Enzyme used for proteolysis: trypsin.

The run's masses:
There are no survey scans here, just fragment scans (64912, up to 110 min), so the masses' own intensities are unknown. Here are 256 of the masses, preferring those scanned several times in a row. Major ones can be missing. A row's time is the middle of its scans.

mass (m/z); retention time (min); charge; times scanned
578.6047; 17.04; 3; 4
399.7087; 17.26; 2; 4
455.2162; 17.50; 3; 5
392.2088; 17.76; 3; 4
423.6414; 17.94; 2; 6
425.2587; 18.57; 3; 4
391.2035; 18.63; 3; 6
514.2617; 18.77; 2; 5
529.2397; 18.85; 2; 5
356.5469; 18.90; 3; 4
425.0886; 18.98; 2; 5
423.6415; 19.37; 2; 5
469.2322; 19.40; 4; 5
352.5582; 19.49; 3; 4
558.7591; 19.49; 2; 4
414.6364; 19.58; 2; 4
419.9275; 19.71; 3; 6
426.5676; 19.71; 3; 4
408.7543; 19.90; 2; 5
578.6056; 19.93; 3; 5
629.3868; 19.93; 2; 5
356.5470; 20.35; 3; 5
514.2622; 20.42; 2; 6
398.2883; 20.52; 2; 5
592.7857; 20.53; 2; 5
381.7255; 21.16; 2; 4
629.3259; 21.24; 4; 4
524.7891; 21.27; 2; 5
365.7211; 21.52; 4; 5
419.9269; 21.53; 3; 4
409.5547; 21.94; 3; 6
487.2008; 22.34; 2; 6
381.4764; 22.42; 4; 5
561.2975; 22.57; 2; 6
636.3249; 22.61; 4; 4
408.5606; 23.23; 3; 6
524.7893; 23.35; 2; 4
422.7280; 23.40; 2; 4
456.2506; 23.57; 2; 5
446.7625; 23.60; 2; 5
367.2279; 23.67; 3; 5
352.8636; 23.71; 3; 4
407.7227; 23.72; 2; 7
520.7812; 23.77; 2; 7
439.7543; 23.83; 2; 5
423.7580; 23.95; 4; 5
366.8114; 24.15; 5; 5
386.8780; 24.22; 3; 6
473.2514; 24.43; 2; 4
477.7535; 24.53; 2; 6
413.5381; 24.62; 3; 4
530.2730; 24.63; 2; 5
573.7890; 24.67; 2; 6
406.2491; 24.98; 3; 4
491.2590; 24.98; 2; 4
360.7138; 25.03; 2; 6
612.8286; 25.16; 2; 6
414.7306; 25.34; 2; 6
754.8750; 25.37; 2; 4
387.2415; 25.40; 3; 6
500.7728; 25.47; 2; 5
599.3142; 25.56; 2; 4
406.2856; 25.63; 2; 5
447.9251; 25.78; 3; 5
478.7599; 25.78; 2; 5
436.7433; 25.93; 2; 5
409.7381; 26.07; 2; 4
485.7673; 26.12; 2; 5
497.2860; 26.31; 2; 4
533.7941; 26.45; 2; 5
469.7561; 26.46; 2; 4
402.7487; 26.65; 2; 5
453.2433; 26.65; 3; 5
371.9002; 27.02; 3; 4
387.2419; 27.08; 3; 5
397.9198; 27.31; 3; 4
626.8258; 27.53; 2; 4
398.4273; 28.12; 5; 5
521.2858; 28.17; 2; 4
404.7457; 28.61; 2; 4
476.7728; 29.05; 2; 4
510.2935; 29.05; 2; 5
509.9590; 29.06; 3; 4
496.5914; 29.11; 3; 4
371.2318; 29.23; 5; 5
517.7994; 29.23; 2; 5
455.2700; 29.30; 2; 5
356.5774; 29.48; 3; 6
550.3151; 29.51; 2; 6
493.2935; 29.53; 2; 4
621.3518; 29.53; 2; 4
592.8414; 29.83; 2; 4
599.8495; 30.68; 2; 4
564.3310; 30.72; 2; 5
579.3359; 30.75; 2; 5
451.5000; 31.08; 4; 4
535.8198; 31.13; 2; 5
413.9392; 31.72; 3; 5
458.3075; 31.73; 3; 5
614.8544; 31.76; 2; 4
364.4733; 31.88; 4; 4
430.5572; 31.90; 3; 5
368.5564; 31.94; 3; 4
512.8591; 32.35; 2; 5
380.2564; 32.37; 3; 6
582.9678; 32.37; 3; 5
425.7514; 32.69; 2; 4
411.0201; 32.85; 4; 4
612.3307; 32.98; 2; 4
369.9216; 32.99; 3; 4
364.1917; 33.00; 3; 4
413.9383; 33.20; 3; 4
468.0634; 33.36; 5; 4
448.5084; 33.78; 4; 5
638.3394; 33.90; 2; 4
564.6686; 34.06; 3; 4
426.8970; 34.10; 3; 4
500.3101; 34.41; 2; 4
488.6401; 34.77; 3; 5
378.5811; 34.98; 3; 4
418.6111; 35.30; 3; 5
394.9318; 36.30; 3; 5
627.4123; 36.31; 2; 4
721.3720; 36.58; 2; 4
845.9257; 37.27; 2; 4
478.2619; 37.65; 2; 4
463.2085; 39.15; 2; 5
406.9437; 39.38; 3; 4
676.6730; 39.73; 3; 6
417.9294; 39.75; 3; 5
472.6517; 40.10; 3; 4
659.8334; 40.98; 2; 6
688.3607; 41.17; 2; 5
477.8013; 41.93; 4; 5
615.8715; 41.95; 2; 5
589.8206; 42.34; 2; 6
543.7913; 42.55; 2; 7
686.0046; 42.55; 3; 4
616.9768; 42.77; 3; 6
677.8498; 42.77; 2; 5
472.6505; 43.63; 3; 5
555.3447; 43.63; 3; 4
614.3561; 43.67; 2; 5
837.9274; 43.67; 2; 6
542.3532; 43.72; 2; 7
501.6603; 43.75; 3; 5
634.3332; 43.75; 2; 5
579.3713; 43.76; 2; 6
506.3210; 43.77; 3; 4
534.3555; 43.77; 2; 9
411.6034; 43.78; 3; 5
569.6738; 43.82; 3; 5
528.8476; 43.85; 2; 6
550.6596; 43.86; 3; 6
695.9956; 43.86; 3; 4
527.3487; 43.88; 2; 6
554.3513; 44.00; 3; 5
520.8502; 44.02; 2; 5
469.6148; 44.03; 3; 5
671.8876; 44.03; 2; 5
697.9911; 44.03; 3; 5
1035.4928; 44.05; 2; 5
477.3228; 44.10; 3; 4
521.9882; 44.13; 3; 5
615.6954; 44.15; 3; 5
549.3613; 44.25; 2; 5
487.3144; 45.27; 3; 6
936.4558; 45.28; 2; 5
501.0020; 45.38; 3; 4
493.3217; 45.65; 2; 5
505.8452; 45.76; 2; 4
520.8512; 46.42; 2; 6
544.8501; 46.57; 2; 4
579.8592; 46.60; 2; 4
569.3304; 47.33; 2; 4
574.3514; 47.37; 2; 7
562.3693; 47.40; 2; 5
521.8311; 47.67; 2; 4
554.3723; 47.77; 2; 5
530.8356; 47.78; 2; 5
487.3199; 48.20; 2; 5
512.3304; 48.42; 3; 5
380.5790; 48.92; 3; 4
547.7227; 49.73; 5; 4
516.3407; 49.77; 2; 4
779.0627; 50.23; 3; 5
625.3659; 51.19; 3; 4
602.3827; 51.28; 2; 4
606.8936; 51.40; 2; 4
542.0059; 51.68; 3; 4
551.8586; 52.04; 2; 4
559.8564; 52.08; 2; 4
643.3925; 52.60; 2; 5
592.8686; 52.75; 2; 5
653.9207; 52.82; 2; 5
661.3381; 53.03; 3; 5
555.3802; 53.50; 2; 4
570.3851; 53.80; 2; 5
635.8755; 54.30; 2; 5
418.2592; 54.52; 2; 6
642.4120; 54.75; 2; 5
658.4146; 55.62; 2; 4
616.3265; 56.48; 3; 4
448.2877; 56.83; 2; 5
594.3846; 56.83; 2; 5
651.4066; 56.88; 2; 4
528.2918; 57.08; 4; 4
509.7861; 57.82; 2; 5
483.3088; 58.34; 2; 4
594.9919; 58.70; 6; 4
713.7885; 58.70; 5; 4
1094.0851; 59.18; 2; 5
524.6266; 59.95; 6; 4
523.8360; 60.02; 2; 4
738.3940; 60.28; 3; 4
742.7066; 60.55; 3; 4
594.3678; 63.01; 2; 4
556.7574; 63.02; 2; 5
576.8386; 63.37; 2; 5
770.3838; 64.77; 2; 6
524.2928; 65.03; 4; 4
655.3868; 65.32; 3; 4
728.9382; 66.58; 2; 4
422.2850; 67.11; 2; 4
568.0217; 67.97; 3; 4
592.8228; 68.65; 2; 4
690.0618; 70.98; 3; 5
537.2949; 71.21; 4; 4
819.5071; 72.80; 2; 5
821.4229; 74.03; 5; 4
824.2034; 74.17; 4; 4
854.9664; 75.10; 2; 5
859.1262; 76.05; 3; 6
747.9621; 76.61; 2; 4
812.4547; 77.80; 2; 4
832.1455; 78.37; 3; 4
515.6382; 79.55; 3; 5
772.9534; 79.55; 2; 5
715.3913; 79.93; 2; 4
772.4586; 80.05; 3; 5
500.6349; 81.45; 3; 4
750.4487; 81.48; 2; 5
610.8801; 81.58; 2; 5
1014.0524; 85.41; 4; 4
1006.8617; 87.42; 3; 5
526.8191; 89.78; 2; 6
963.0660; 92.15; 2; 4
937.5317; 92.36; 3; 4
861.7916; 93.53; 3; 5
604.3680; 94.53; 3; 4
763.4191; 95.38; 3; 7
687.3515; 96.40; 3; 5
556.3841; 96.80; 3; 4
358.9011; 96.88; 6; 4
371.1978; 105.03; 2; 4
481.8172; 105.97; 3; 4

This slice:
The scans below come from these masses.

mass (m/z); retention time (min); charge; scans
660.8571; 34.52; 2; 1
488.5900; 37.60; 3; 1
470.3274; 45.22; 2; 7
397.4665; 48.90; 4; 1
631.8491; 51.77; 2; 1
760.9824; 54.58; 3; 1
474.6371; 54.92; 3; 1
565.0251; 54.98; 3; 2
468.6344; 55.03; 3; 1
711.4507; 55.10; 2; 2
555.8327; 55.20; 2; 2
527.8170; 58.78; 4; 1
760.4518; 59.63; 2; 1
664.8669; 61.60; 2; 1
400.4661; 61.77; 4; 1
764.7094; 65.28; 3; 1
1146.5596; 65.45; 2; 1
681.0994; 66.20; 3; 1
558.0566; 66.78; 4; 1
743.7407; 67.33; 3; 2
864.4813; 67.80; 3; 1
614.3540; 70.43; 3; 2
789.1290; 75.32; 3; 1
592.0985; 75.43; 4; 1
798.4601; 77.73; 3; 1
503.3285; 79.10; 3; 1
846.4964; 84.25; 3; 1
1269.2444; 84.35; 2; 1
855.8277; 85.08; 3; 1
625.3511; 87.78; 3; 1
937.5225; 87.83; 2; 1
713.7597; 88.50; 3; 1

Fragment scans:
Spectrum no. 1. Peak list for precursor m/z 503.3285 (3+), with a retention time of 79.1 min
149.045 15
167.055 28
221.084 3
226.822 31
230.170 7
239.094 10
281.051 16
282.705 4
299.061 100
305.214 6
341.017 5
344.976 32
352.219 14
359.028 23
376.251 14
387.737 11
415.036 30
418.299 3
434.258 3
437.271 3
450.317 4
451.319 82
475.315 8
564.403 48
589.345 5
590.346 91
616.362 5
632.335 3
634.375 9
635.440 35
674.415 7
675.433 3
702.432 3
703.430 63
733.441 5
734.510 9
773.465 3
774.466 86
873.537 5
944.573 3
Matches:
1) (+304.21)-AVDLAVALK(+304.21): 0.99
Fragment ions: [(282.705, "y2 2+"), (305.214, "whole tag"), (376.251, "b1"), (451.319, "y1"), (475.315, "b2"), (564.403, "y2"), (590.346, "b3"), (635.440, "y3"), (675.433, "a4"), (703.430, "b4"), (734.510, "y4"), (774.466, "b5"), (873.537, "b6"), (944.573, "b7")]

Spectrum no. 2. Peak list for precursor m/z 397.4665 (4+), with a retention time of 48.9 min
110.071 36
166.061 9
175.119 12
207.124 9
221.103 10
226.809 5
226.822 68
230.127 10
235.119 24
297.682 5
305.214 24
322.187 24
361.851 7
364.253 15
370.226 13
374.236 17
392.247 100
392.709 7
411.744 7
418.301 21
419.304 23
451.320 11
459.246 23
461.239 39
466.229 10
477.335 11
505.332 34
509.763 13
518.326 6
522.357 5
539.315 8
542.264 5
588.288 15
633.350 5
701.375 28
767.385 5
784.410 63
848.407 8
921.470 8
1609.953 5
Matches:
1) (+304.21)-SIPHM(+15.99)LEHFR: 0.99
Fragment ions: [(110.071, "immonium H"), (175.119, "y1"), (207.124, "internal-PH-CO"), (230.127, "y3 2+"), (235.119, "internal-PH"), (305.214, "whole tag"), (322.187, "y2"), (364.253, "a1"), (370.226, "b4 2+"), (392.247, "b1"), (459.246, "y3"), (477.335, "a2"), (505.332, "b2"), (588.288, "y4"), (701.375, "y5"), (784.410, "y6-CH4SO"), (848.407, "y6"), (921.470, "y7-CH4SO")]

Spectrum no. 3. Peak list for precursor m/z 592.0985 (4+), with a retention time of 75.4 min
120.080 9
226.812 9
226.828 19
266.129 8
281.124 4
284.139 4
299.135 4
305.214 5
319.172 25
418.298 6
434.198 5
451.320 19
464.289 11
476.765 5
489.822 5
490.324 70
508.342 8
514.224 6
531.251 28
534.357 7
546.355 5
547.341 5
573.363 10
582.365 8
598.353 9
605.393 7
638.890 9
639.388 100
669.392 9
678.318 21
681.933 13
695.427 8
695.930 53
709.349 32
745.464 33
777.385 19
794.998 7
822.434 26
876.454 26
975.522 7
Matches:
1) (+304.21)-IEK(+304.21)PSNIVVVFPDSGR: 0.99
Fragment ions: [(120.080, "immonium F"), (266.129, "y5 2+"), (281.124, "internal-PSN-H2O"), (299.135, "internal-PSN"), (305.214, "whole tag"), (319.172, "y3"), (418.298, "b1"), (434.198, "y4"), (490.324, "b3 2+"), (514.224, "y5-NH3"), (531.251, "y5"), (547.341, "b2"), (573.363, "b5-H2O 2+"), (582.365, "b5 2+"), (639.388, "b6 2+"), (678.318, "y6"), (695.930, "b7 2+"), (745.464, "b8 2+"), (777.385, "y7"), (794.998, "b9 2+"), (876.454, "y8"), (975.522, "y9")]

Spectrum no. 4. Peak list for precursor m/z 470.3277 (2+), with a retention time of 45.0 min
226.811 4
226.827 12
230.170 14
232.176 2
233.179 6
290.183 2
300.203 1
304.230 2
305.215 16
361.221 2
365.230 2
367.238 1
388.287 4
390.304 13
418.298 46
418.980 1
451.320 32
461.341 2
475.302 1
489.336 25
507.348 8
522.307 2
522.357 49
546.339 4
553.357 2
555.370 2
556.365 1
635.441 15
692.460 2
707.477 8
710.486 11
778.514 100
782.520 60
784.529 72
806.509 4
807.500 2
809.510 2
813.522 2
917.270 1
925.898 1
Matches: unassigned

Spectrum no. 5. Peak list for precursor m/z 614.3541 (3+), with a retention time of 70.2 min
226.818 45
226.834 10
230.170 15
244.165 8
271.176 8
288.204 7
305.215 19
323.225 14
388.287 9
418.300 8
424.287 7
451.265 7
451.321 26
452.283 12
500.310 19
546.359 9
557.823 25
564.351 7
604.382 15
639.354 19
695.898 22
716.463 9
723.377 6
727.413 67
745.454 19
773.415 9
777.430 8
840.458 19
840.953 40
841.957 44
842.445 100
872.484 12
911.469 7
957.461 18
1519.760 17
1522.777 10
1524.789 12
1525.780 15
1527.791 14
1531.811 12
Matches:
1) (+304.21)-FK(+304.21)N(+0.98)DYLYLR: 0.99
Fragment ions: [(271.176, "y2-NH3"), (288.204, "y2"), (305.215, "whole tag"), (424.287, "a1"), (451.265, "y3"), (452.283, "b1"), (500.310, "b3 2+"), (557.823, "b4 2+"), (564.351, "y4"), (639.354, "b5 2+"), (695.898, "b6 2+"), (727.413, "y5"), (777.430, "b7 2+"), (842.445, "y6"), (957.461, "y7")]

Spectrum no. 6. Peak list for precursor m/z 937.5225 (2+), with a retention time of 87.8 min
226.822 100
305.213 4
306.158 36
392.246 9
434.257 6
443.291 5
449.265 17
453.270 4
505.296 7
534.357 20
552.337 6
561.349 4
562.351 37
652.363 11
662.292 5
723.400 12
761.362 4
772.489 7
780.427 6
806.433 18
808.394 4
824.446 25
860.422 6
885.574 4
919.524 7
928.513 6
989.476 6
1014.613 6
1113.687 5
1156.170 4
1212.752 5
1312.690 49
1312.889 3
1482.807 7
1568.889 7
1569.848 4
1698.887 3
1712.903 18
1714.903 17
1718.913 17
Matches:
1) (+304.21)-SGIPLLEVVSGPDMR: 0.99
Fragment ions: [(305.213, "whole tag"), (306.158, "y2"), (392.246, "b1"), (449.265, "b2"), (453.270, "internal-PLLE"), (534.357, "a3"), (552.337, "internal-PLLEV"), (562.351, "b3"), (662.292, "y6"), (761.362, "y7"), (772.489, "b5"), (860.422, "y8"), (885.574, "b6"), (928.513, "prec-H2O 2+"), (989.476, "y9"), (1014.613, "b7"), (1113.687, "b8"), (1212.752, "b9"), (1312.690, "y12"), (1482.807, "y14"), (1568.889, "b13")]

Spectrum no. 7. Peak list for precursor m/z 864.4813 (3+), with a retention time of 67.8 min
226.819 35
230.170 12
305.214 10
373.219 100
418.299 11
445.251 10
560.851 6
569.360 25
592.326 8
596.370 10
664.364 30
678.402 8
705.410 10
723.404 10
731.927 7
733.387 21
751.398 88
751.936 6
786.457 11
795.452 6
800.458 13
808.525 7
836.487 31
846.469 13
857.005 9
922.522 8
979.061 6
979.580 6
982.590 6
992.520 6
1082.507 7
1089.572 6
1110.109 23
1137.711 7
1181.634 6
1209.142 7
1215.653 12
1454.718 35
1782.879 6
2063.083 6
Matches:
1) (+304.21)-SAELK(+304.21)PGGNHIMLFDPTR: 0.99
Fragment ions: [(305.214, "whole tag"), (373.219, "y3"), (560.851, "b5-NH3 2+"), (569.360, "b5 2+"), (592.326, "b3"), (705.410, "b4"), (731.927, "b9 2+"), (800.458, "b10 2+"), (857.005, "b11 2+"), (922.522, "b12 2+"), (979.061, "b13 2+"), (992.520, "y8"), (1110.109, "b15 2+"), (1137.711, "b5"), (1454.718, "y13")]

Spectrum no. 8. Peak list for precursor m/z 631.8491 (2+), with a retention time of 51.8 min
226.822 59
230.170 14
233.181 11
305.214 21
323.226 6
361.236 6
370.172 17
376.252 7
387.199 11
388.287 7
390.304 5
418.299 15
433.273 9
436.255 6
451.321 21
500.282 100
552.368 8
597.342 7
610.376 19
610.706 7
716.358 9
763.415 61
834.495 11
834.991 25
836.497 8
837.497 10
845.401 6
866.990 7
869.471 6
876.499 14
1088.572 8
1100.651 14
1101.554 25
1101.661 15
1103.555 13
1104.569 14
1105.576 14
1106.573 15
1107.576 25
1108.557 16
Matches:
1) (+304.21)-IETDIPDR: 0.99
Fragment ions: [(305.214, "whole tag"), (370.172, "y3-NH3"), (387.199, "y3"), (390.304, "a1"), (418.299, "b1"), (500.282, "y4"), (716.358, "y6"), (763.415, "b4"), (845.401, "y7"), (876.499, "b5"), (1088.572, "b7")]

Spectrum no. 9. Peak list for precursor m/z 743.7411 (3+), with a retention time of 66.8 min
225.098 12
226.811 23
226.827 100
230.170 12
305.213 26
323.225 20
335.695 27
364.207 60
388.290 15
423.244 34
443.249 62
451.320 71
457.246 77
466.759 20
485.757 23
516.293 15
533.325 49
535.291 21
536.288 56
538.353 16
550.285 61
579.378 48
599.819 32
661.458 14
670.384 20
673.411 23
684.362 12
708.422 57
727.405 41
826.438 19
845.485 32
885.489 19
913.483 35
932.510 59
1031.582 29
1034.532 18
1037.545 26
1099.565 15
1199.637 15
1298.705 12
Matches:
1) (+304.21)-LDHGWWVVSHEQK(+304.21): 0.99
Fragment ions: [(225.098, "internal-SH"), (305.213, "whole tag"), (335.695, "b3 2+"), (364.207, "b4 2+"), (423.244, "y4 2+"), (451.320, "y1"), (457.246, "b5 2+"), (466.759, "y5 2+"), (516.293, "y6 2+"), (533.325, "b2"), (550.285, "b6 2+"), (579.378, "y2"), (599.819, "b7 2+"), (670.384, "b3"), (708.422, "y3"), (727.405, "b4"), (845.485, "y4"), (885.489, "a5"), (913.483, "b5"), (932.510, "y5"), (1031.582, "y6"), (1099.565, "b6"), (1298.705, "y8-H2O")]

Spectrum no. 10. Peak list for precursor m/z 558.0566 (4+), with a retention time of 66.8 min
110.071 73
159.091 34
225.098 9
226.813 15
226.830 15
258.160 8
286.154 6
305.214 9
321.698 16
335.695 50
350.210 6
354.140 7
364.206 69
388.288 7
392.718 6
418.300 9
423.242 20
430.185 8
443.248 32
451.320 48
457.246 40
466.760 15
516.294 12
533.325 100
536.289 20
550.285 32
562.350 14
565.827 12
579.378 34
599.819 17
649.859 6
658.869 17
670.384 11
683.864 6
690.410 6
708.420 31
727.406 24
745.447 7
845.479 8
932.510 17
Same neutral mass as scan 9, at another charge and at about the same time. The peaks in common include scan 9's y1, y2, y3, y4, y4 2+, y5, y5 2+ and y6 2+.
Matches:
1) (+304.21)-LDHGWWVVSHEQK(+304.21): 0.99
Fragment ions: [(110.071, "immonium H"), (159.091, "immonium W"), (225.098, "internal-SH"), (258.160, "internal-WV-CO"), (286.154, "internal-WV"), (305.214, "whole tag"), (335.695, "b3 2+"), (354.140, "internal-SHE"), (364.206, "b4 2+"), (418.300, "b1"), (423.242, "y4 2+"), (430.185, "internal-GWW"), (451.320, "y1"), (457.246, "b5 2+"), (466.760, "y5 2+"), (516.294, "y6 2+"), (533.325, "b2"), (550.285, "b6 2+"), (562.350, "y2-NH3"), (565.827, "y7 2+"), (579.378, "y2"), (599.819, "b7 2+"), (649.859, "y8-H2O 2+"), (658.869, "y8 2+"), (670.384, "b3"), (683.864, "b9-H2O 2+"), (690.410, "y3-H2O"), (708.420, "y3"), (727.406, "b4"), (845.479, "y4"), (932.510, "y5")]

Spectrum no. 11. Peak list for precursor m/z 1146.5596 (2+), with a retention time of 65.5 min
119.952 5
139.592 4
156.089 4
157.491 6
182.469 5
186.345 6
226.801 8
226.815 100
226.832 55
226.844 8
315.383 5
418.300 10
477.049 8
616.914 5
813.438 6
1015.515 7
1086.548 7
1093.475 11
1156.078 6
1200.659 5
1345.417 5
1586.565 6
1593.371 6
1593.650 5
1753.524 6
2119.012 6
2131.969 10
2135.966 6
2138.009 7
Matches:
1) (+304.21)-LHEEAMALPSEEEFAER: 0.90
Fragment ions: [(418.300, "b1"), (813.438, "b4"), (1015.515, "b6"), (1086.548, "b7"), (1093.475, "y9")]

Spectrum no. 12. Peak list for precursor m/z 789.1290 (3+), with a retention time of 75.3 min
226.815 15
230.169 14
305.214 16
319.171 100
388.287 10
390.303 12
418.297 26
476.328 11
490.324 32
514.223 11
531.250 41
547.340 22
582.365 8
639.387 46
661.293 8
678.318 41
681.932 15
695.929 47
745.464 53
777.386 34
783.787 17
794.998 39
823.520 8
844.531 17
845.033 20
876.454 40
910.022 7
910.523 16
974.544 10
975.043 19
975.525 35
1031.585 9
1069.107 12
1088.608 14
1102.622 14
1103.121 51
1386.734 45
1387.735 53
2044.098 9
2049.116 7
The same neutral mass as scan 3, at another charge and at about the same time. The peaks in common include that scan's b8 2+, b9 2+, y3, y5, y6, y7, y8 and y9.
Matches:
1) (+304.21)-IEK(+304.21)PSNIVVVFPDSGR: 0.99
Fragment ions: [(305.214, "whole tag"), (319.171, "y3"), (390.303, "a1"), (418.297, "b1"), (490.324, "b3 2+"), (514.223, "y5-NH3"), (531.250, "y5"), (547.340, "b2"), (582.365, "b5 2+"), (639.387, "b6 2+"), (661.293, "y6-NH3"), (678.318, "y6"), (695.929, "b7 2+"), (745.464, "b8 2+"), (777.386, "y7"), (794.998, "b9 2+"), (844.531, "b10 2+"), (845.033, "b10 2+ iso1"), (876.454, "y8"), (910.022, "y14 2+"), (974.544, "y15 2+"), (975.043, "y15 2+ iso1"), (975.525, "y9"), (1088.608, "y10"), (1386.734, "y13"), (1387.735, "y13 iso1")]

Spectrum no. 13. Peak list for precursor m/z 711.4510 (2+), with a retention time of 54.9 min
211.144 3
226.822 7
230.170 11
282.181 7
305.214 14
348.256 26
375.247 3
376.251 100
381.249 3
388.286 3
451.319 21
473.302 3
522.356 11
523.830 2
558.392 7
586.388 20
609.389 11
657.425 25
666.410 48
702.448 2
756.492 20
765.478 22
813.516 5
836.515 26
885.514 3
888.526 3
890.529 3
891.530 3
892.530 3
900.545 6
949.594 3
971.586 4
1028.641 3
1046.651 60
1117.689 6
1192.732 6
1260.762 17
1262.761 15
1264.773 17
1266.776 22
Matches:
1) (+304.21)-APIAVGSAK(+304.21): 0.99
Fragment ions: [(211.144, "internal-PI"), (282.181, "internal-PIA"), (305.214, "whole tag"), (348.256, "a1"), (376.251, "b1"), (381.249, "internal-PIAV"), (451.319, "y1"), (473.302, "b2"), (522.356, "y2"), (523.830, "y8 2+"), (558.392, "a3"), (586.388, "b3"), (609.389, "y3"), (657.425, "b4"), (666.410, "y4"), (702.448, "prec-H2O 2+"), (756.492, "b5"), (765.478, "y5"), (813.516, "b6"), (836.515, "y6"), (900.545, "b7"), (949.594, "y7"), (971.586, "b8"), (1028.641, "y8-H2O"), (1046.651, "y8")]

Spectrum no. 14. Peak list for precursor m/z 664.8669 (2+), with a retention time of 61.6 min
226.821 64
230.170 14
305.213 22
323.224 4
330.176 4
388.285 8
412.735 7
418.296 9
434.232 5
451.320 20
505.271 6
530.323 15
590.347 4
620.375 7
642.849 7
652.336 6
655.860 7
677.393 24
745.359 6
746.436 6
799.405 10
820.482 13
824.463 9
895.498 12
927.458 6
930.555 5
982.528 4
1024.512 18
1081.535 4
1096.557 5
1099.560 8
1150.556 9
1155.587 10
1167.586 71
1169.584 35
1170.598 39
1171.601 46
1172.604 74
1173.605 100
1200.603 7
Matches:
1) (+304.21)-PQFFASTAR: 0.90
Fragment ions: [(305.213, "whole tag"), (330.176, "y3-NH3"), (434.232, "y4"), (505.271, "y5"), (530.323, "b2"), (652.336, "y6"), (655.860, "prec-H2O 2+"), (677.393, "b3"), (799.405, "y7"), (824.463, "b4"), (895.498, "b5"), (927.458, "y8"), (982.528, "b6")]

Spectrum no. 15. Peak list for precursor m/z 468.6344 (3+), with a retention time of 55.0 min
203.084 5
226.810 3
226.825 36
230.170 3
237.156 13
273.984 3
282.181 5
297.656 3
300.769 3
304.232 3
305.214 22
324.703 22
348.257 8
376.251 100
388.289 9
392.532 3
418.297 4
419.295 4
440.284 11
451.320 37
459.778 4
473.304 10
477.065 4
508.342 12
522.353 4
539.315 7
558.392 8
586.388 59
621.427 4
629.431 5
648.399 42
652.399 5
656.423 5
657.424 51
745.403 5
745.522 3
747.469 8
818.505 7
Compared with scan 13, this peptide measures about 18.01 Da lighter. Shared peaks include that scan's b1, b2, b3, b4, y1 and y2. Moved by the same mass: that scan's y4 to 648.399, y5 to 747.469, y6 to 818.505.
Matches:
1) (+304.21)-APIAVGS(-18.01)AK(+304.21): 0.90
Fragment ions: [(282.181, "internal-PIA"), (305.214, "whole tag"), (324.703, "y4 2+"), (348.257, "a1"), (376.251, "b1"), (451.320, "y1"), (473.304, "b2"), (522.353, "y2"), (558.392, "a3"), (586.388, "b3"), (629.431, "a4"), (648.399, "y4"), (657.424, "b4"), (747.469, "y5"), (818.505, "y6")]

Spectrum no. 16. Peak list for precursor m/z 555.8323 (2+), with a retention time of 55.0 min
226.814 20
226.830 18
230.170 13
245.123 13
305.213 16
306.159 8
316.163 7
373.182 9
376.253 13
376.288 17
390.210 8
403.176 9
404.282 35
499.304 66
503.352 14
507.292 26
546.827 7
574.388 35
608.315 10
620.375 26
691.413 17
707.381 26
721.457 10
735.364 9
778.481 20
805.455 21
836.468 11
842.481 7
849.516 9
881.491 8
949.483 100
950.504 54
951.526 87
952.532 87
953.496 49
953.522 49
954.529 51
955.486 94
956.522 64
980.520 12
Matches:
1) (+304.21)-VVAFGASR: 0.99
Fragment ions: [(245.123, "y2-NH3"), (305.213, "whole tag"), (316.163, "y3-NH3"), (373.182, "y4-NH3"), (376.288, "a1"), (390.210, "y4"), (404.282, "b1"), (503.352, "b2"), (546.827, "prec-H2O 2+"), (574.388, "b3"), (608.315, "y6"), (707.381, "y7"), (721.457, "b4"), (778.481, "b5"), (849.516, "b6")]
Probable co-eluting peptide: (+304.21)-AMLANMR, charge 2, m/z 555.81; its peaks: y2 306.159, b2 507.292, b3 620.375, b4 691.413, y6 735.364, b5 805.455

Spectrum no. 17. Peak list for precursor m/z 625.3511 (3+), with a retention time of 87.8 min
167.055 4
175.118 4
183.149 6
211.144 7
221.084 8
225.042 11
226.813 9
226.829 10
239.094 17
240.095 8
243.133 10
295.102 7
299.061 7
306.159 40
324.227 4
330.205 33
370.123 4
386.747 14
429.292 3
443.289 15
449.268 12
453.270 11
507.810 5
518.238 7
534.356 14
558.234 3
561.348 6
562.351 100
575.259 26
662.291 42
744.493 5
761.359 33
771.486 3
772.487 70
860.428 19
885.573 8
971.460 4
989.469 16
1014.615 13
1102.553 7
Same neutral mass as scan 6, in a different charge state and at about the same time. Recurring here: scan 6's b5, b6, b7, y2, y6, y7, y8 and y9.
Matches:
1) (+304.21)-SGIPLLEVVSGPDMR: 0.99
Fragment ions: [(175.118, "y1"), (183.149, "internal-IP-CO"), (211.144, "internal-IP"), (243.133, "internal-LE"), (306.159, "y2"), (324.227, "internal-IPL"), (449.268, "b2"), (453.270, "internal-PLLE"), (518.238, "y4"), (534.356, "a3"), (558.234, "y5-NH3"), (562.351, "b3"), (575.259, "y5"), (662.291, "y6"), (744.493, "a5"), (761.359, "y7"), (772.487, "b5"), (860.428, "y8"), (885.573, "b6"), (971.460, "y9-H2O"), (989.469, "y9"), (1014.615, "b7"), (1102.553, "y10")]

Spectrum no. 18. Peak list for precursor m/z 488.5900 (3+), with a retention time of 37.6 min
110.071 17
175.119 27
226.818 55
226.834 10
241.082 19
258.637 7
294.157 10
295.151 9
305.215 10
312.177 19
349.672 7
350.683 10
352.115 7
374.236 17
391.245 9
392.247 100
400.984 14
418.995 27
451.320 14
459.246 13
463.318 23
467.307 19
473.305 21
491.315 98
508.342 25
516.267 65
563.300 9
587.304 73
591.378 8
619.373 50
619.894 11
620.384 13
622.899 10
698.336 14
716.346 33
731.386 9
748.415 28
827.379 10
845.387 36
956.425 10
Matches:
1) (+304.21)-SVQEEAGFHR: 0.99
Fragment ions: [(110.071, "immonium H"), (175.119, "y1"), (258.637, "y4 2+"), (294.157, "y5 2+"), (295.151, "y2-NH3"), (305.215, "whole tag"), (312.177, "y2"), (349.672, "y6-H2O 2+"), (392.247, "b1"), (459.246, "y3"), (463.318, "a2"), (473.305, "b2-H2O"), (491.315, "b2"), (516.267, "y4"), (587.304, "y5"), (591.378, "a3"), (619.373, "b3"), (698.336, "y6-H2O"), (716.346, "y6"), (731.386, "b4-NH3"), (748.415, "b4"), (827.379, "y7-H2O"), (845.387, "y7"), (956.425, "y8-NH3")]

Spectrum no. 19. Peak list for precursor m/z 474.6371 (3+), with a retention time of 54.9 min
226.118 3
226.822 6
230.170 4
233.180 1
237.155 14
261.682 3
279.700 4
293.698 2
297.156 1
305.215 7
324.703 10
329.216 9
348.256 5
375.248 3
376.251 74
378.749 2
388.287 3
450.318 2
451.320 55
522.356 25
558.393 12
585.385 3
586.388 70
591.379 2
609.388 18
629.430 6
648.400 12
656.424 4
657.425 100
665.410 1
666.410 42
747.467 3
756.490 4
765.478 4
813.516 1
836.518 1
Same neutral mass as scan 13, in a different charge state and at about the same time. Recurring here: that scan's b5, b6, y1, y2, y3, y4, y5 and y6.
Matches:
1) (+304.21)-APIAVGSAK(+304.21): 0.99
Fragment ions: [(261.682, "y2 2+"), (305.215, "whole tag"), (324.703, "y4-H2O 2+"), (348.256, "a1"), (376.251, "b1"), (451.320, "y1"), (522.356, "y2"), (558.393, "a3"), (586.388, "b3"), (591.379, "y3-H2O"), (609.388, "y3"), (629.430, "a4"), (648.400, "y4-H2O"), (657.425, "b4"), (666.410, "y4"), (747.467, "y5-H2O"), (756.490, "b5"), (765.478, "y5"), (813.516, "b6"), (836.518, "y6")]

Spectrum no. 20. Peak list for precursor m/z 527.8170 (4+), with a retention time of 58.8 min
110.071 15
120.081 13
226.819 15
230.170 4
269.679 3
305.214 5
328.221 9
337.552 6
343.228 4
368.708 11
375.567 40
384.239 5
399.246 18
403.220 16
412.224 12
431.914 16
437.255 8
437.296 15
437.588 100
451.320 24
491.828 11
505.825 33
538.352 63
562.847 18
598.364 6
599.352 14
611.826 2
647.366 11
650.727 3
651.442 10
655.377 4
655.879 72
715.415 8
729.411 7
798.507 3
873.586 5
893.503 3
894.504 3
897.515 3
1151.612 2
Matches:
1) (+304.21)-RVVITHNADFLSK(+304.21): 0.99
Fragment ions: [(110.071, "immonium H"), (120.081, "immonium F"), (269.679, "y2 2+"), (305.214, "whole tag"), (337.552, "b6 3+"), (375.567, "b7 3+"), (399.246, "b8 3+"), (437.296, "b5 2+"), (437.588, "b9 3+"), (451.320, "y1"), (505.825, "b6 2+"), (538.352, "y2"), (562.847, "b7 2+"), (598.364, "b8 2+"), (647.366, "b9-NH3 2+"), (651.442, "y3"), (655.879, "b9 2+"), (729.411, "b10 2+"), (798.507, "y4"), (873.586, "b5")]

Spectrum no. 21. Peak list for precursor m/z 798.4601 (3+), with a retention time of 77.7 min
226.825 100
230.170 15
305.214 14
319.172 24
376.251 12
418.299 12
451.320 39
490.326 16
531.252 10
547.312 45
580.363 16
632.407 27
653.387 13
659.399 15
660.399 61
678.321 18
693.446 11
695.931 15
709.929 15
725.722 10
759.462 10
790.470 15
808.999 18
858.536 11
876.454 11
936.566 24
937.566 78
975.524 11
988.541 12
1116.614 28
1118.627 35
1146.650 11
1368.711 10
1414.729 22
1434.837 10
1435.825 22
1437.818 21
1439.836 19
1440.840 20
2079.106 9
Relative to scan 12, this peptide measures about 27.99 Da heavier. The peaks in common include scan 12's b1, b3 2+, y3, y5, y6, y8 and y9. Shifted by that mass, divided by the ion's charge: scan 12's b6 2+ to 653.387, b7 2+ to 709.929, b8 2+ to 759.462, b9 2+ to 808.999, b10 2+ to 858.536.
Matches:
1) (+304.21)-IEK(+304.21)PS(+27.99)NIVVVFPDSGR: 0.85
Fragment ions: [(305.214, "whole tag"), (319.172, "y3"), (418.299, "b1"), (490.326, "b3 2+"), (531.252, "y5"), (653.387, "b6 2+"), (678.321, "y6"), (709.929, "b7 2+"), (759.462, "b8 2+"), (808.999, "b9 2+"), (858.536, "b10 2+"), (876.454, "y8"), (975.524, "y9"), (988.541, "y15 2+"), (1414.729, "y13")]

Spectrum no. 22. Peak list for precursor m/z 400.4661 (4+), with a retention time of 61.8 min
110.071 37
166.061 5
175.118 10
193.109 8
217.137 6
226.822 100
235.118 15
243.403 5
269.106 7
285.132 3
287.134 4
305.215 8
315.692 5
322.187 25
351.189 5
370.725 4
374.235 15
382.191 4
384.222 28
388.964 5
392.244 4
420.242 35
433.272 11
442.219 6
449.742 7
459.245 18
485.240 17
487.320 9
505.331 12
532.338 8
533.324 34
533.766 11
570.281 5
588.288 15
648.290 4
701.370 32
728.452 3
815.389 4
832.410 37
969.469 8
Relative to scan 2, the neutral mass is about 12.00 Da heavier. The peaks in common include scan 2's y1, y2, y3, y4 and y5.
Matches:
1) (+304.21)-S(+27.99)IPHMLEHFR: 0.85
Fragment ions: [(110.071, "immonium H"), (175.118, "y1"), (235.118, "internal-PH"), (269.106, "internal-HM"), (285.132, "internal-HF"), (305.215, "whole tag"), (322.187, "y2"), (351.189, "y5 2+"), (382.191, "internal-HML"), (384.222, "b4 2+"), (392.244, "a1"), (420.242, "b1"), (442.219, "y3-NH3"), (449.742, "b5 2+"), (459.245, "y3"), (485.240, "y7 2+"), (505.331, "a2"), (533.324, "b2"), (533.766, "y8 2+"), (570.281, "y4-H2O"), (588.288, "y4"), (701.370, "y5"), (815.389, "y6-NH3"), (832.410, "y6"), (969.469, "y7")]

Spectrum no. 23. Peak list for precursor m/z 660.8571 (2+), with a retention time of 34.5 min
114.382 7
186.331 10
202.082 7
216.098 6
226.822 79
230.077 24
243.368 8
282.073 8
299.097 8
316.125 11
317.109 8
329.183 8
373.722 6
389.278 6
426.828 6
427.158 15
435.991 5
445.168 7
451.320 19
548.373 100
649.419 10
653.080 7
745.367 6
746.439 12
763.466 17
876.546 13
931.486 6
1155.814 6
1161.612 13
Matches:
1) NDSQLNTPK(+304.21): 0.99
Fragment ions: [(202.082, "a2"), (216.098, "internal-SQ"), (230.077, "b2"), (299.097, "b3-H2O"), (317.109, "b3"), (329.183, "internal-SQL"), (373.722, "y4-NH3 2+"), (427.158, "b4-H2O"), (445.168, "b4"), (451.320, "y1"), (548.373, "y2"), (649.419, "y3"), (746.439, "y4-NH3"), (763.466, "y4"), (876.546, "y5")]

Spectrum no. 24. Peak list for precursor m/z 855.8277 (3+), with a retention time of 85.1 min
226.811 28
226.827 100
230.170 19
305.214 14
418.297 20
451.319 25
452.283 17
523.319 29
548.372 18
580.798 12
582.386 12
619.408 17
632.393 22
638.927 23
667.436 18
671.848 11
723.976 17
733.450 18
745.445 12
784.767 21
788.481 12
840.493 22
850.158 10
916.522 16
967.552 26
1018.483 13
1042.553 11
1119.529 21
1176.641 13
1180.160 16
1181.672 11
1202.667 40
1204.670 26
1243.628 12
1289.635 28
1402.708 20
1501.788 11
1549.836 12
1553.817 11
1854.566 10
Matches:
1) (+304.21)-LVDK(+304.21)VIGITNEEAIS(+27.99)TAR: 0.20
2) (+304.21)-LVDK(+304.21)VIGITNEEAIST(+27.99)AR: 0.15
The fragments leave the site open.
Fragment ions for the leading candidate: [(305.214, "whole tag"), (418.297, "b1"), (582.386, "b5 2+"), (632.393, "b3"), (638.927, "b6 2+"), (667.436, "b7 2+"), (723.976, "b8 2+"), (850.158, "prec-NH3 3+"), (967.552, "y15 2+"), (1018.483, "y9"), (1119.529, "y10"), (1289.635, "y12"), (1402.708, "y13"), (1501.788, "y14")]

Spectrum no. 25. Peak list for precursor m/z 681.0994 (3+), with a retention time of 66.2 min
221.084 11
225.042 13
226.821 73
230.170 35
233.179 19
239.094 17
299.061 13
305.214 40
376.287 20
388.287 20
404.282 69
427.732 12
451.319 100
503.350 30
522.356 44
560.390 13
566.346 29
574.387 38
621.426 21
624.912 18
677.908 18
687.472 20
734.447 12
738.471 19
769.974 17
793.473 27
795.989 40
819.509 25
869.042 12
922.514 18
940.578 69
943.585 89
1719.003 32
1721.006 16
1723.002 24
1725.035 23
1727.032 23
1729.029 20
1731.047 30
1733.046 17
Matches:
1) (+304.21)-VVALK(+304.21)ENIDK(+304.21): 0.99
Fragment ions: [(305.214, "whole tag"), (376.287, "a1"), (404.282, "b1"), (451.319, "y1"), (503.350, "b2"), (560.390, "b5 2+"), (566.346, "y2"), (574.387, "b3"), (624.912, "b6 2+"), (677.908, "y6 2+"), (687.472, "b4"), (734.447, "y7 2+"), (738.471, "b8 2+"), (769.974, "y8 2+"), (793.473, "y4"), (795.989, "b9 2+"), (819.509, "y9 2+"), (922.514, "y5")]

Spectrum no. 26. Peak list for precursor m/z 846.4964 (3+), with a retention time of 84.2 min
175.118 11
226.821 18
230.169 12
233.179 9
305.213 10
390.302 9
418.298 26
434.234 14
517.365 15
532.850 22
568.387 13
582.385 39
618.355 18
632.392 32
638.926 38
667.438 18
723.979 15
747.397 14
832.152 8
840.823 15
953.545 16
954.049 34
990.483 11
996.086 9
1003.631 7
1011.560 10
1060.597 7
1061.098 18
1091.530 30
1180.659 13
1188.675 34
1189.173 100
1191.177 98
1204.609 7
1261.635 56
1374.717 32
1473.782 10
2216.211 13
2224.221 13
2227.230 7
Matches:
1) (+304.21)-LVDK(+304.21)VIGITNEEAISTAR: 0.99
Fragment ions: [(175.118, "y1"), (305.213, "whole tag"), (390.302, "a1"), (418.298, "b1"), (434.234, "y4"), (517.365, "b2"), (532.850, "b4 2+"), (582.385, "b5 2+"), (618.355, "y6"), (632.392, "b3"), (638.926, "b6 2+"), (667.438, "b7 2+"), (723.979, "b8 2+"), (747.397, "y7"), (840.823, "prec-NH3 3+"), (953.545, "y15 2+"), (954.049, "y15 2+ iso1"), (990.483, "y9"), (996.086, "b13 2+"), (1060.597, "y17 2+"), (1091.530, "y10"), (1204.609, "y11"), (1261.635, "y12"), (1374.717, "y13"), (1473.782, "y14")]

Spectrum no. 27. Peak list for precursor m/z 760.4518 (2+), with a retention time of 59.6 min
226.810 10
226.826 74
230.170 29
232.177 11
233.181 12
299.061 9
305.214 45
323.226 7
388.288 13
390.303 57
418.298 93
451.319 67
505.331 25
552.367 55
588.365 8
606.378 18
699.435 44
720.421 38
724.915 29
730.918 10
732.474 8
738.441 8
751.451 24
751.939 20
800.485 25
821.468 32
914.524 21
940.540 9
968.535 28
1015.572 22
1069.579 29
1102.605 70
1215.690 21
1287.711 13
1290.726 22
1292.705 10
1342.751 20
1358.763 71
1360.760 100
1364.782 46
Matches:
1) (+304.21)-ISTNTFTK(+304.21): 0.99
Fragment ions: [(305.214, "whole tag"), (390.303, "a1"), (418.298, "b1"), (451.319, "y1"), (505.331, "b2"), (552.367, "y2"), (588.365, "b3-H2O"), (606.378, "b3"), (699.435, "y3"), (720.421, "b4"), (751.451, "prec-H2O 2+"), (751.939, "prec-NH3 2+"), (800.485, "y4"), (821.468, "b5"), (914.524, "y5"), (940.540, "a6"), (968.535, "b6"), (1015.572, "y6"), (1069.579, "b7"), (1102.605, "y7")]

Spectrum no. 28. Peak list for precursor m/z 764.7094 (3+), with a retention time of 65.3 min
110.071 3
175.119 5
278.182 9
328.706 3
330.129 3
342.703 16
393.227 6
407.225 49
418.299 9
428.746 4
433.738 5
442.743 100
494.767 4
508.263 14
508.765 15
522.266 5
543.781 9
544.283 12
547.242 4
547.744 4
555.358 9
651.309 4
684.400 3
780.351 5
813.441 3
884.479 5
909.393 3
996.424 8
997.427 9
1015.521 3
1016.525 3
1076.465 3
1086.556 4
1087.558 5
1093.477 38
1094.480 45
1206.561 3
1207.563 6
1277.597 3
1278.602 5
Same neutral mass as scan 11, at another charge and at about the same time. Shared peaks include scan 11's b1, b4, b6, b7 and y9.
Matches:
1) (+304.21)-LHEEAMALPSEEEFAER: 0.99
Fragment ions: [(110.071, "immonium H"), (175.119, "y1"), (278.182, "b2 2+"), (330.129, "internal-EEA"), (342.703, "b3 2+"), (407.225, "b4 2+"), (418.299, "b1"), (433.738, "b5-H2O 2+"), (442.743, "b5 2+"), (508.263, "b6 2+"), (508.765, "b6 2+ iso1"), (522.266, "y4"), (543.781, "b7 2+"), (544.283, "b7 2+ iso1"), (547.242, "y9 2+"), (547.744, "y9 2+ iso1"), (555.358, "b2"), (651.309, "y5"), (684.400, "b3"), (780.351, "y6"), (813.441, "b4"), (884.479, "b5"), (909.393, "y7"), (996.424, "y8"), (997.427, "y8 iso1"), (1015.521, "b6"), (1016.525, "b6 iso1"), (1086.556, "b7"), (1087.558, "b7 iso1"), (1093.477, "y9"), (1094.480, "y9 iso1"), (1206.561, "y10"), (1277.597, "y11")]

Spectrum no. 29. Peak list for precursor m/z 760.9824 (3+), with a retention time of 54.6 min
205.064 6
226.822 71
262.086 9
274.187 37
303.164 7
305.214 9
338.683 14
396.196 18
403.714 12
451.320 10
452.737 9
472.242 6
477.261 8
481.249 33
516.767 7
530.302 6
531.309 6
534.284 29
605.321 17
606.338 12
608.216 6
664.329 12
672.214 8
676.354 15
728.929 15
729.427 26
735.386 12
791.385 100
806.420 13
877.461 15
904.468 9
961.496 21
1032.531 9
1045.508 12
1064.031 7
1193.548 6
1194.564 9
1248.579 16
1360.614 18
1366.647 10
Matches:
1) (+304.21)-NDAADLGAAGGM(+15.99)GGMGGM(+31.99)GGMM: 0.15
2) (+304.21)-NDAADLGAAGGM(+15.99)GGMGGMGGM(+31.99)M: 0.10
3) (+304.21)-NDAADLGAAGGMGGM(+15.99)GGMGGM(+31.99)M: 0.10
The fragments leave the site open.
Fragment ions for the leading candidate: [(262.086, "internal-GGM(+15.99)"), (305.214, "whole tag"), (534.284, "b2"), (605.321, "b3"), (672.214, "y7"), (676.354, "b4"), (791.385, "b5"), (904.468, "b6"), (961.496, "b7"), (1032.531, "b8")]

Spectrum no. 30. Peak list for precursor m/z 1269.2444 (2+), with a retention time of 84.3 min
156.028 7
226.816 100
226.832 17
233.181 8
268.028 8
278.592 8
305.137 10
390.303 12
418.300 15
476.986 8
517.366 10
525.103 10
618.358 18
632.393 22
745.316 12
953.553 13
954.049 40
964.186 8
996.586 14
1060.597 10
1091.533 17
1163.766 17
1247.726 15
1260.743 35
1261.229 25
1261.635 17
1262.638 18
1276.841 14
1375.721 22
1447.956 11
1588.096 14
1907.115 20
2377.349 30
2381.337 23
Same neutral mass as scan 26, in a different charge state and at about the same time. Recurring here: scan 26's b1, b2, b3, y6, y10, y12, y15 2+ and y17 2+.
Matches:
1) (+304.21)-LVDK(+304.21)VIGITNEEAISTAR: 0.90
Fragment ions: [(390.303, "a1"), (418.300, "b1"), (517.366, "b2"), (618.358, "y6"), (632.393, "b3"), (953.553, "y15 2+"), (1060.597, "y17 2+"), (1091.533, "y10"), (1163.766, "b5"), (1260.743, "prec-NH3 2+"), (1261.635, "y12"), (1262.638, "y12 iso1"), (1276.841, "b6")]

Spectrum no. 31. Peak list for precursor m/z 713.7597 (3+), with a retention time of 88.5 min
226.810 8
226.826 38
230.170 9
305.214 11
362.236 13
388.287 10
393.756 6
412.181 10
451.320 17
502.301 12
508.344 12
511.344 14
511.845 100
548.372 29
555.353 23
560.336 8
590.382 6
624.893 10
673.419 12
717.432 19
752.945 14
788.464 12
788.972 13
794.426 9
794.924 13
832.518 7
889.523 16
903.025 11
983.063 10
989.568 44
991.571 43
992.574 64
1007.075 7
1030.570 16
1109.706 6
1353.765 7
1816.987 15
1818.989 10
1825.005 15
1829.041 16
Matches:
1) (+304.21)-GPTLLEDFILREK(+304.21): 0.99
Fragment ions: [(305.214, "whole tag"), (362.236, "b1"), (451.320, "y1"), (555.353, "y6 2+"), (560.336, "b3"), (673.419, "b4"), (832.518, "y4-NH3"), (889.523, "y12 2+"), (1030.570, "b7"), (1109.706, "y6"), (1353.765, "y8")]

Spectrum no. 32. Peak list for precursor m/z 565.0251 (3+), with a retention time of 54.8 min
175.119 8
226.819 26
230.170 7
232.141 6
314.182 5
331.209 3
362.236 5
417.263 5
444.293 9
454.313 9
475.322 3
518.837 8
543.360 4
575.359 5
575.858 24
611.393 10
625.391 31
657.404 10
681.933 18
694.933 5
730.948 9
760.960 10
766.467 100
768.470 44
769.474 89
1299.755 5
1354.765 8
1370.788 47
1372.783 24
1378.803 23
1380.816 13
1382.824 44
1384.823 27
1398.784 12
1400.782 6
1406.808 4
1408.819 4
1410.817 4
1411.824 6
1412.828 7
Matches:
1) (+304.21)-GLK(+304.21)ENVIVGR: 0.99
Fragment ions: [(175.119, "y1"), (232.141, "y2"), (314.182, "y3-NH3"), (331.209, "y3"), (362.236, "b1"), (444.293, "y4"), (454.313, "b3 2+"), (475.322, "b2"), (518.837, "b4 2+"), (543.360, "y5"), (575.858, "b5 2+"), (625.391, "b6 2+"), (657.404, "y6"), (681.933, "b7 2+")]

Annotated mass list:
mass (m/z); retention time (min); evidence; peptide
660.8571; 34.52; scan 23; NDSQLNTPK(+304.21)
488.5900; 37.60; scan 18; (+304.21)-SVQEEAGFHR
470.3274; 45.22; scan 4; unassigned
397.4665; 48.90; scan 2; (+304.21)-SIPHM(+15.99)LEHFR
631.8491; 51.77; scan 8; (+304.21)-IETDIPDR
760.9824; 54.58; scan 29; (+304.21)-NDAADLGAAGGM(+15.99)GGMGGM(+31.99)GGMM (only a guess)
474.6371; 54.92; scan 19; (+304.21)-APIAVGSAK(+304.21)
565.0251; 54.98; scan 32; (+304.21)-GLK(+304.21)ENVIVGR
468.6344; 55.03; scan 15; (+304.21)-APIAVGS(-18.01)AK(+304.21)
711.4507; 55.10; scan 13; (+304.21)-APIAVGSAK(+304.21)
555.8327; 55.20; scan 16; (+304.21)-VVAFGASR
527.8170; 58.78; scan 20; (+304.21)-RVVITHNADFLSK(+304.21)
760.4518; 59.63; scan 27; (+304.21)-ISTNTFTK(+304.21)
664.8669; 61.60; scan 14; (+304.21)-PQFFASTAR
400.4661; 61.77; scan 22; (+304.21)-S(+27.99)IPHMLEHFR
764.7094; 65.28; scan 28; (+304.21)-LHEEAMALPSEEEFAER
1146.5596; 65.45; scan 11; (+304.21)-LHEEAMALPSEEEFAER
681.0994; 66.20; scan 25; (+304.21)-VVALK(+304.21)ENIDK(+304.21)
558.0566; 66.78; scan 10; (+304.21)-LDHGWWVVSHEQK(+304.21)
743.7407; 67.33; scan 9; (+304.21)-LDHGWWVVSHEQK(+304.21)
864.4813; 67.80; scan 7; (+304.21)-SAELK(+304.21)PGGNHIMLFDPTR
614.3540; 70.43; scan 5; (+304.21)-FK(+304.21)N(+0.98)DYLYLR
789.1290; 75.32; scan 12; (+304.21)-IEK(+304.21)PSNIVVVFPDSGR
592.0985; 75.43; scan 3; (+304.21)-IEK(+304.21)PSNIVVVFPDSGR
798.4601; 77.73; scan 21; (+304.21)-IEK(+304.21)PS(+27.99)NIVVVFPDSGR
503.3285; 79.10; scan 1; (+304.21)-AVDLAVALK(+304.21)
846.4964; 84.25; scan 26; (+304.21)-LVDK(+304.21)VIGITNEEAISTAR
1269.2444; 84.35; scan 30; (+304.21)-LVDK(+304.21)VIGITNEEAISTAR
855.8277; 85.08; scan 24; (+304.21)-LVDK(+304.21)VIGITNEEAIS(+27.99)TAR (only a guess)
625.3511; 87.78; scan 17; (+304.21)-SGIPLLEVVSGPDMR
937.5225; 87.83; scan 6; (+304.21)-SGIPLLEVVSGPDMR
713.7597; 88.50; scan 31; (+304.21)-GPTLLEDFILREK(+304.21)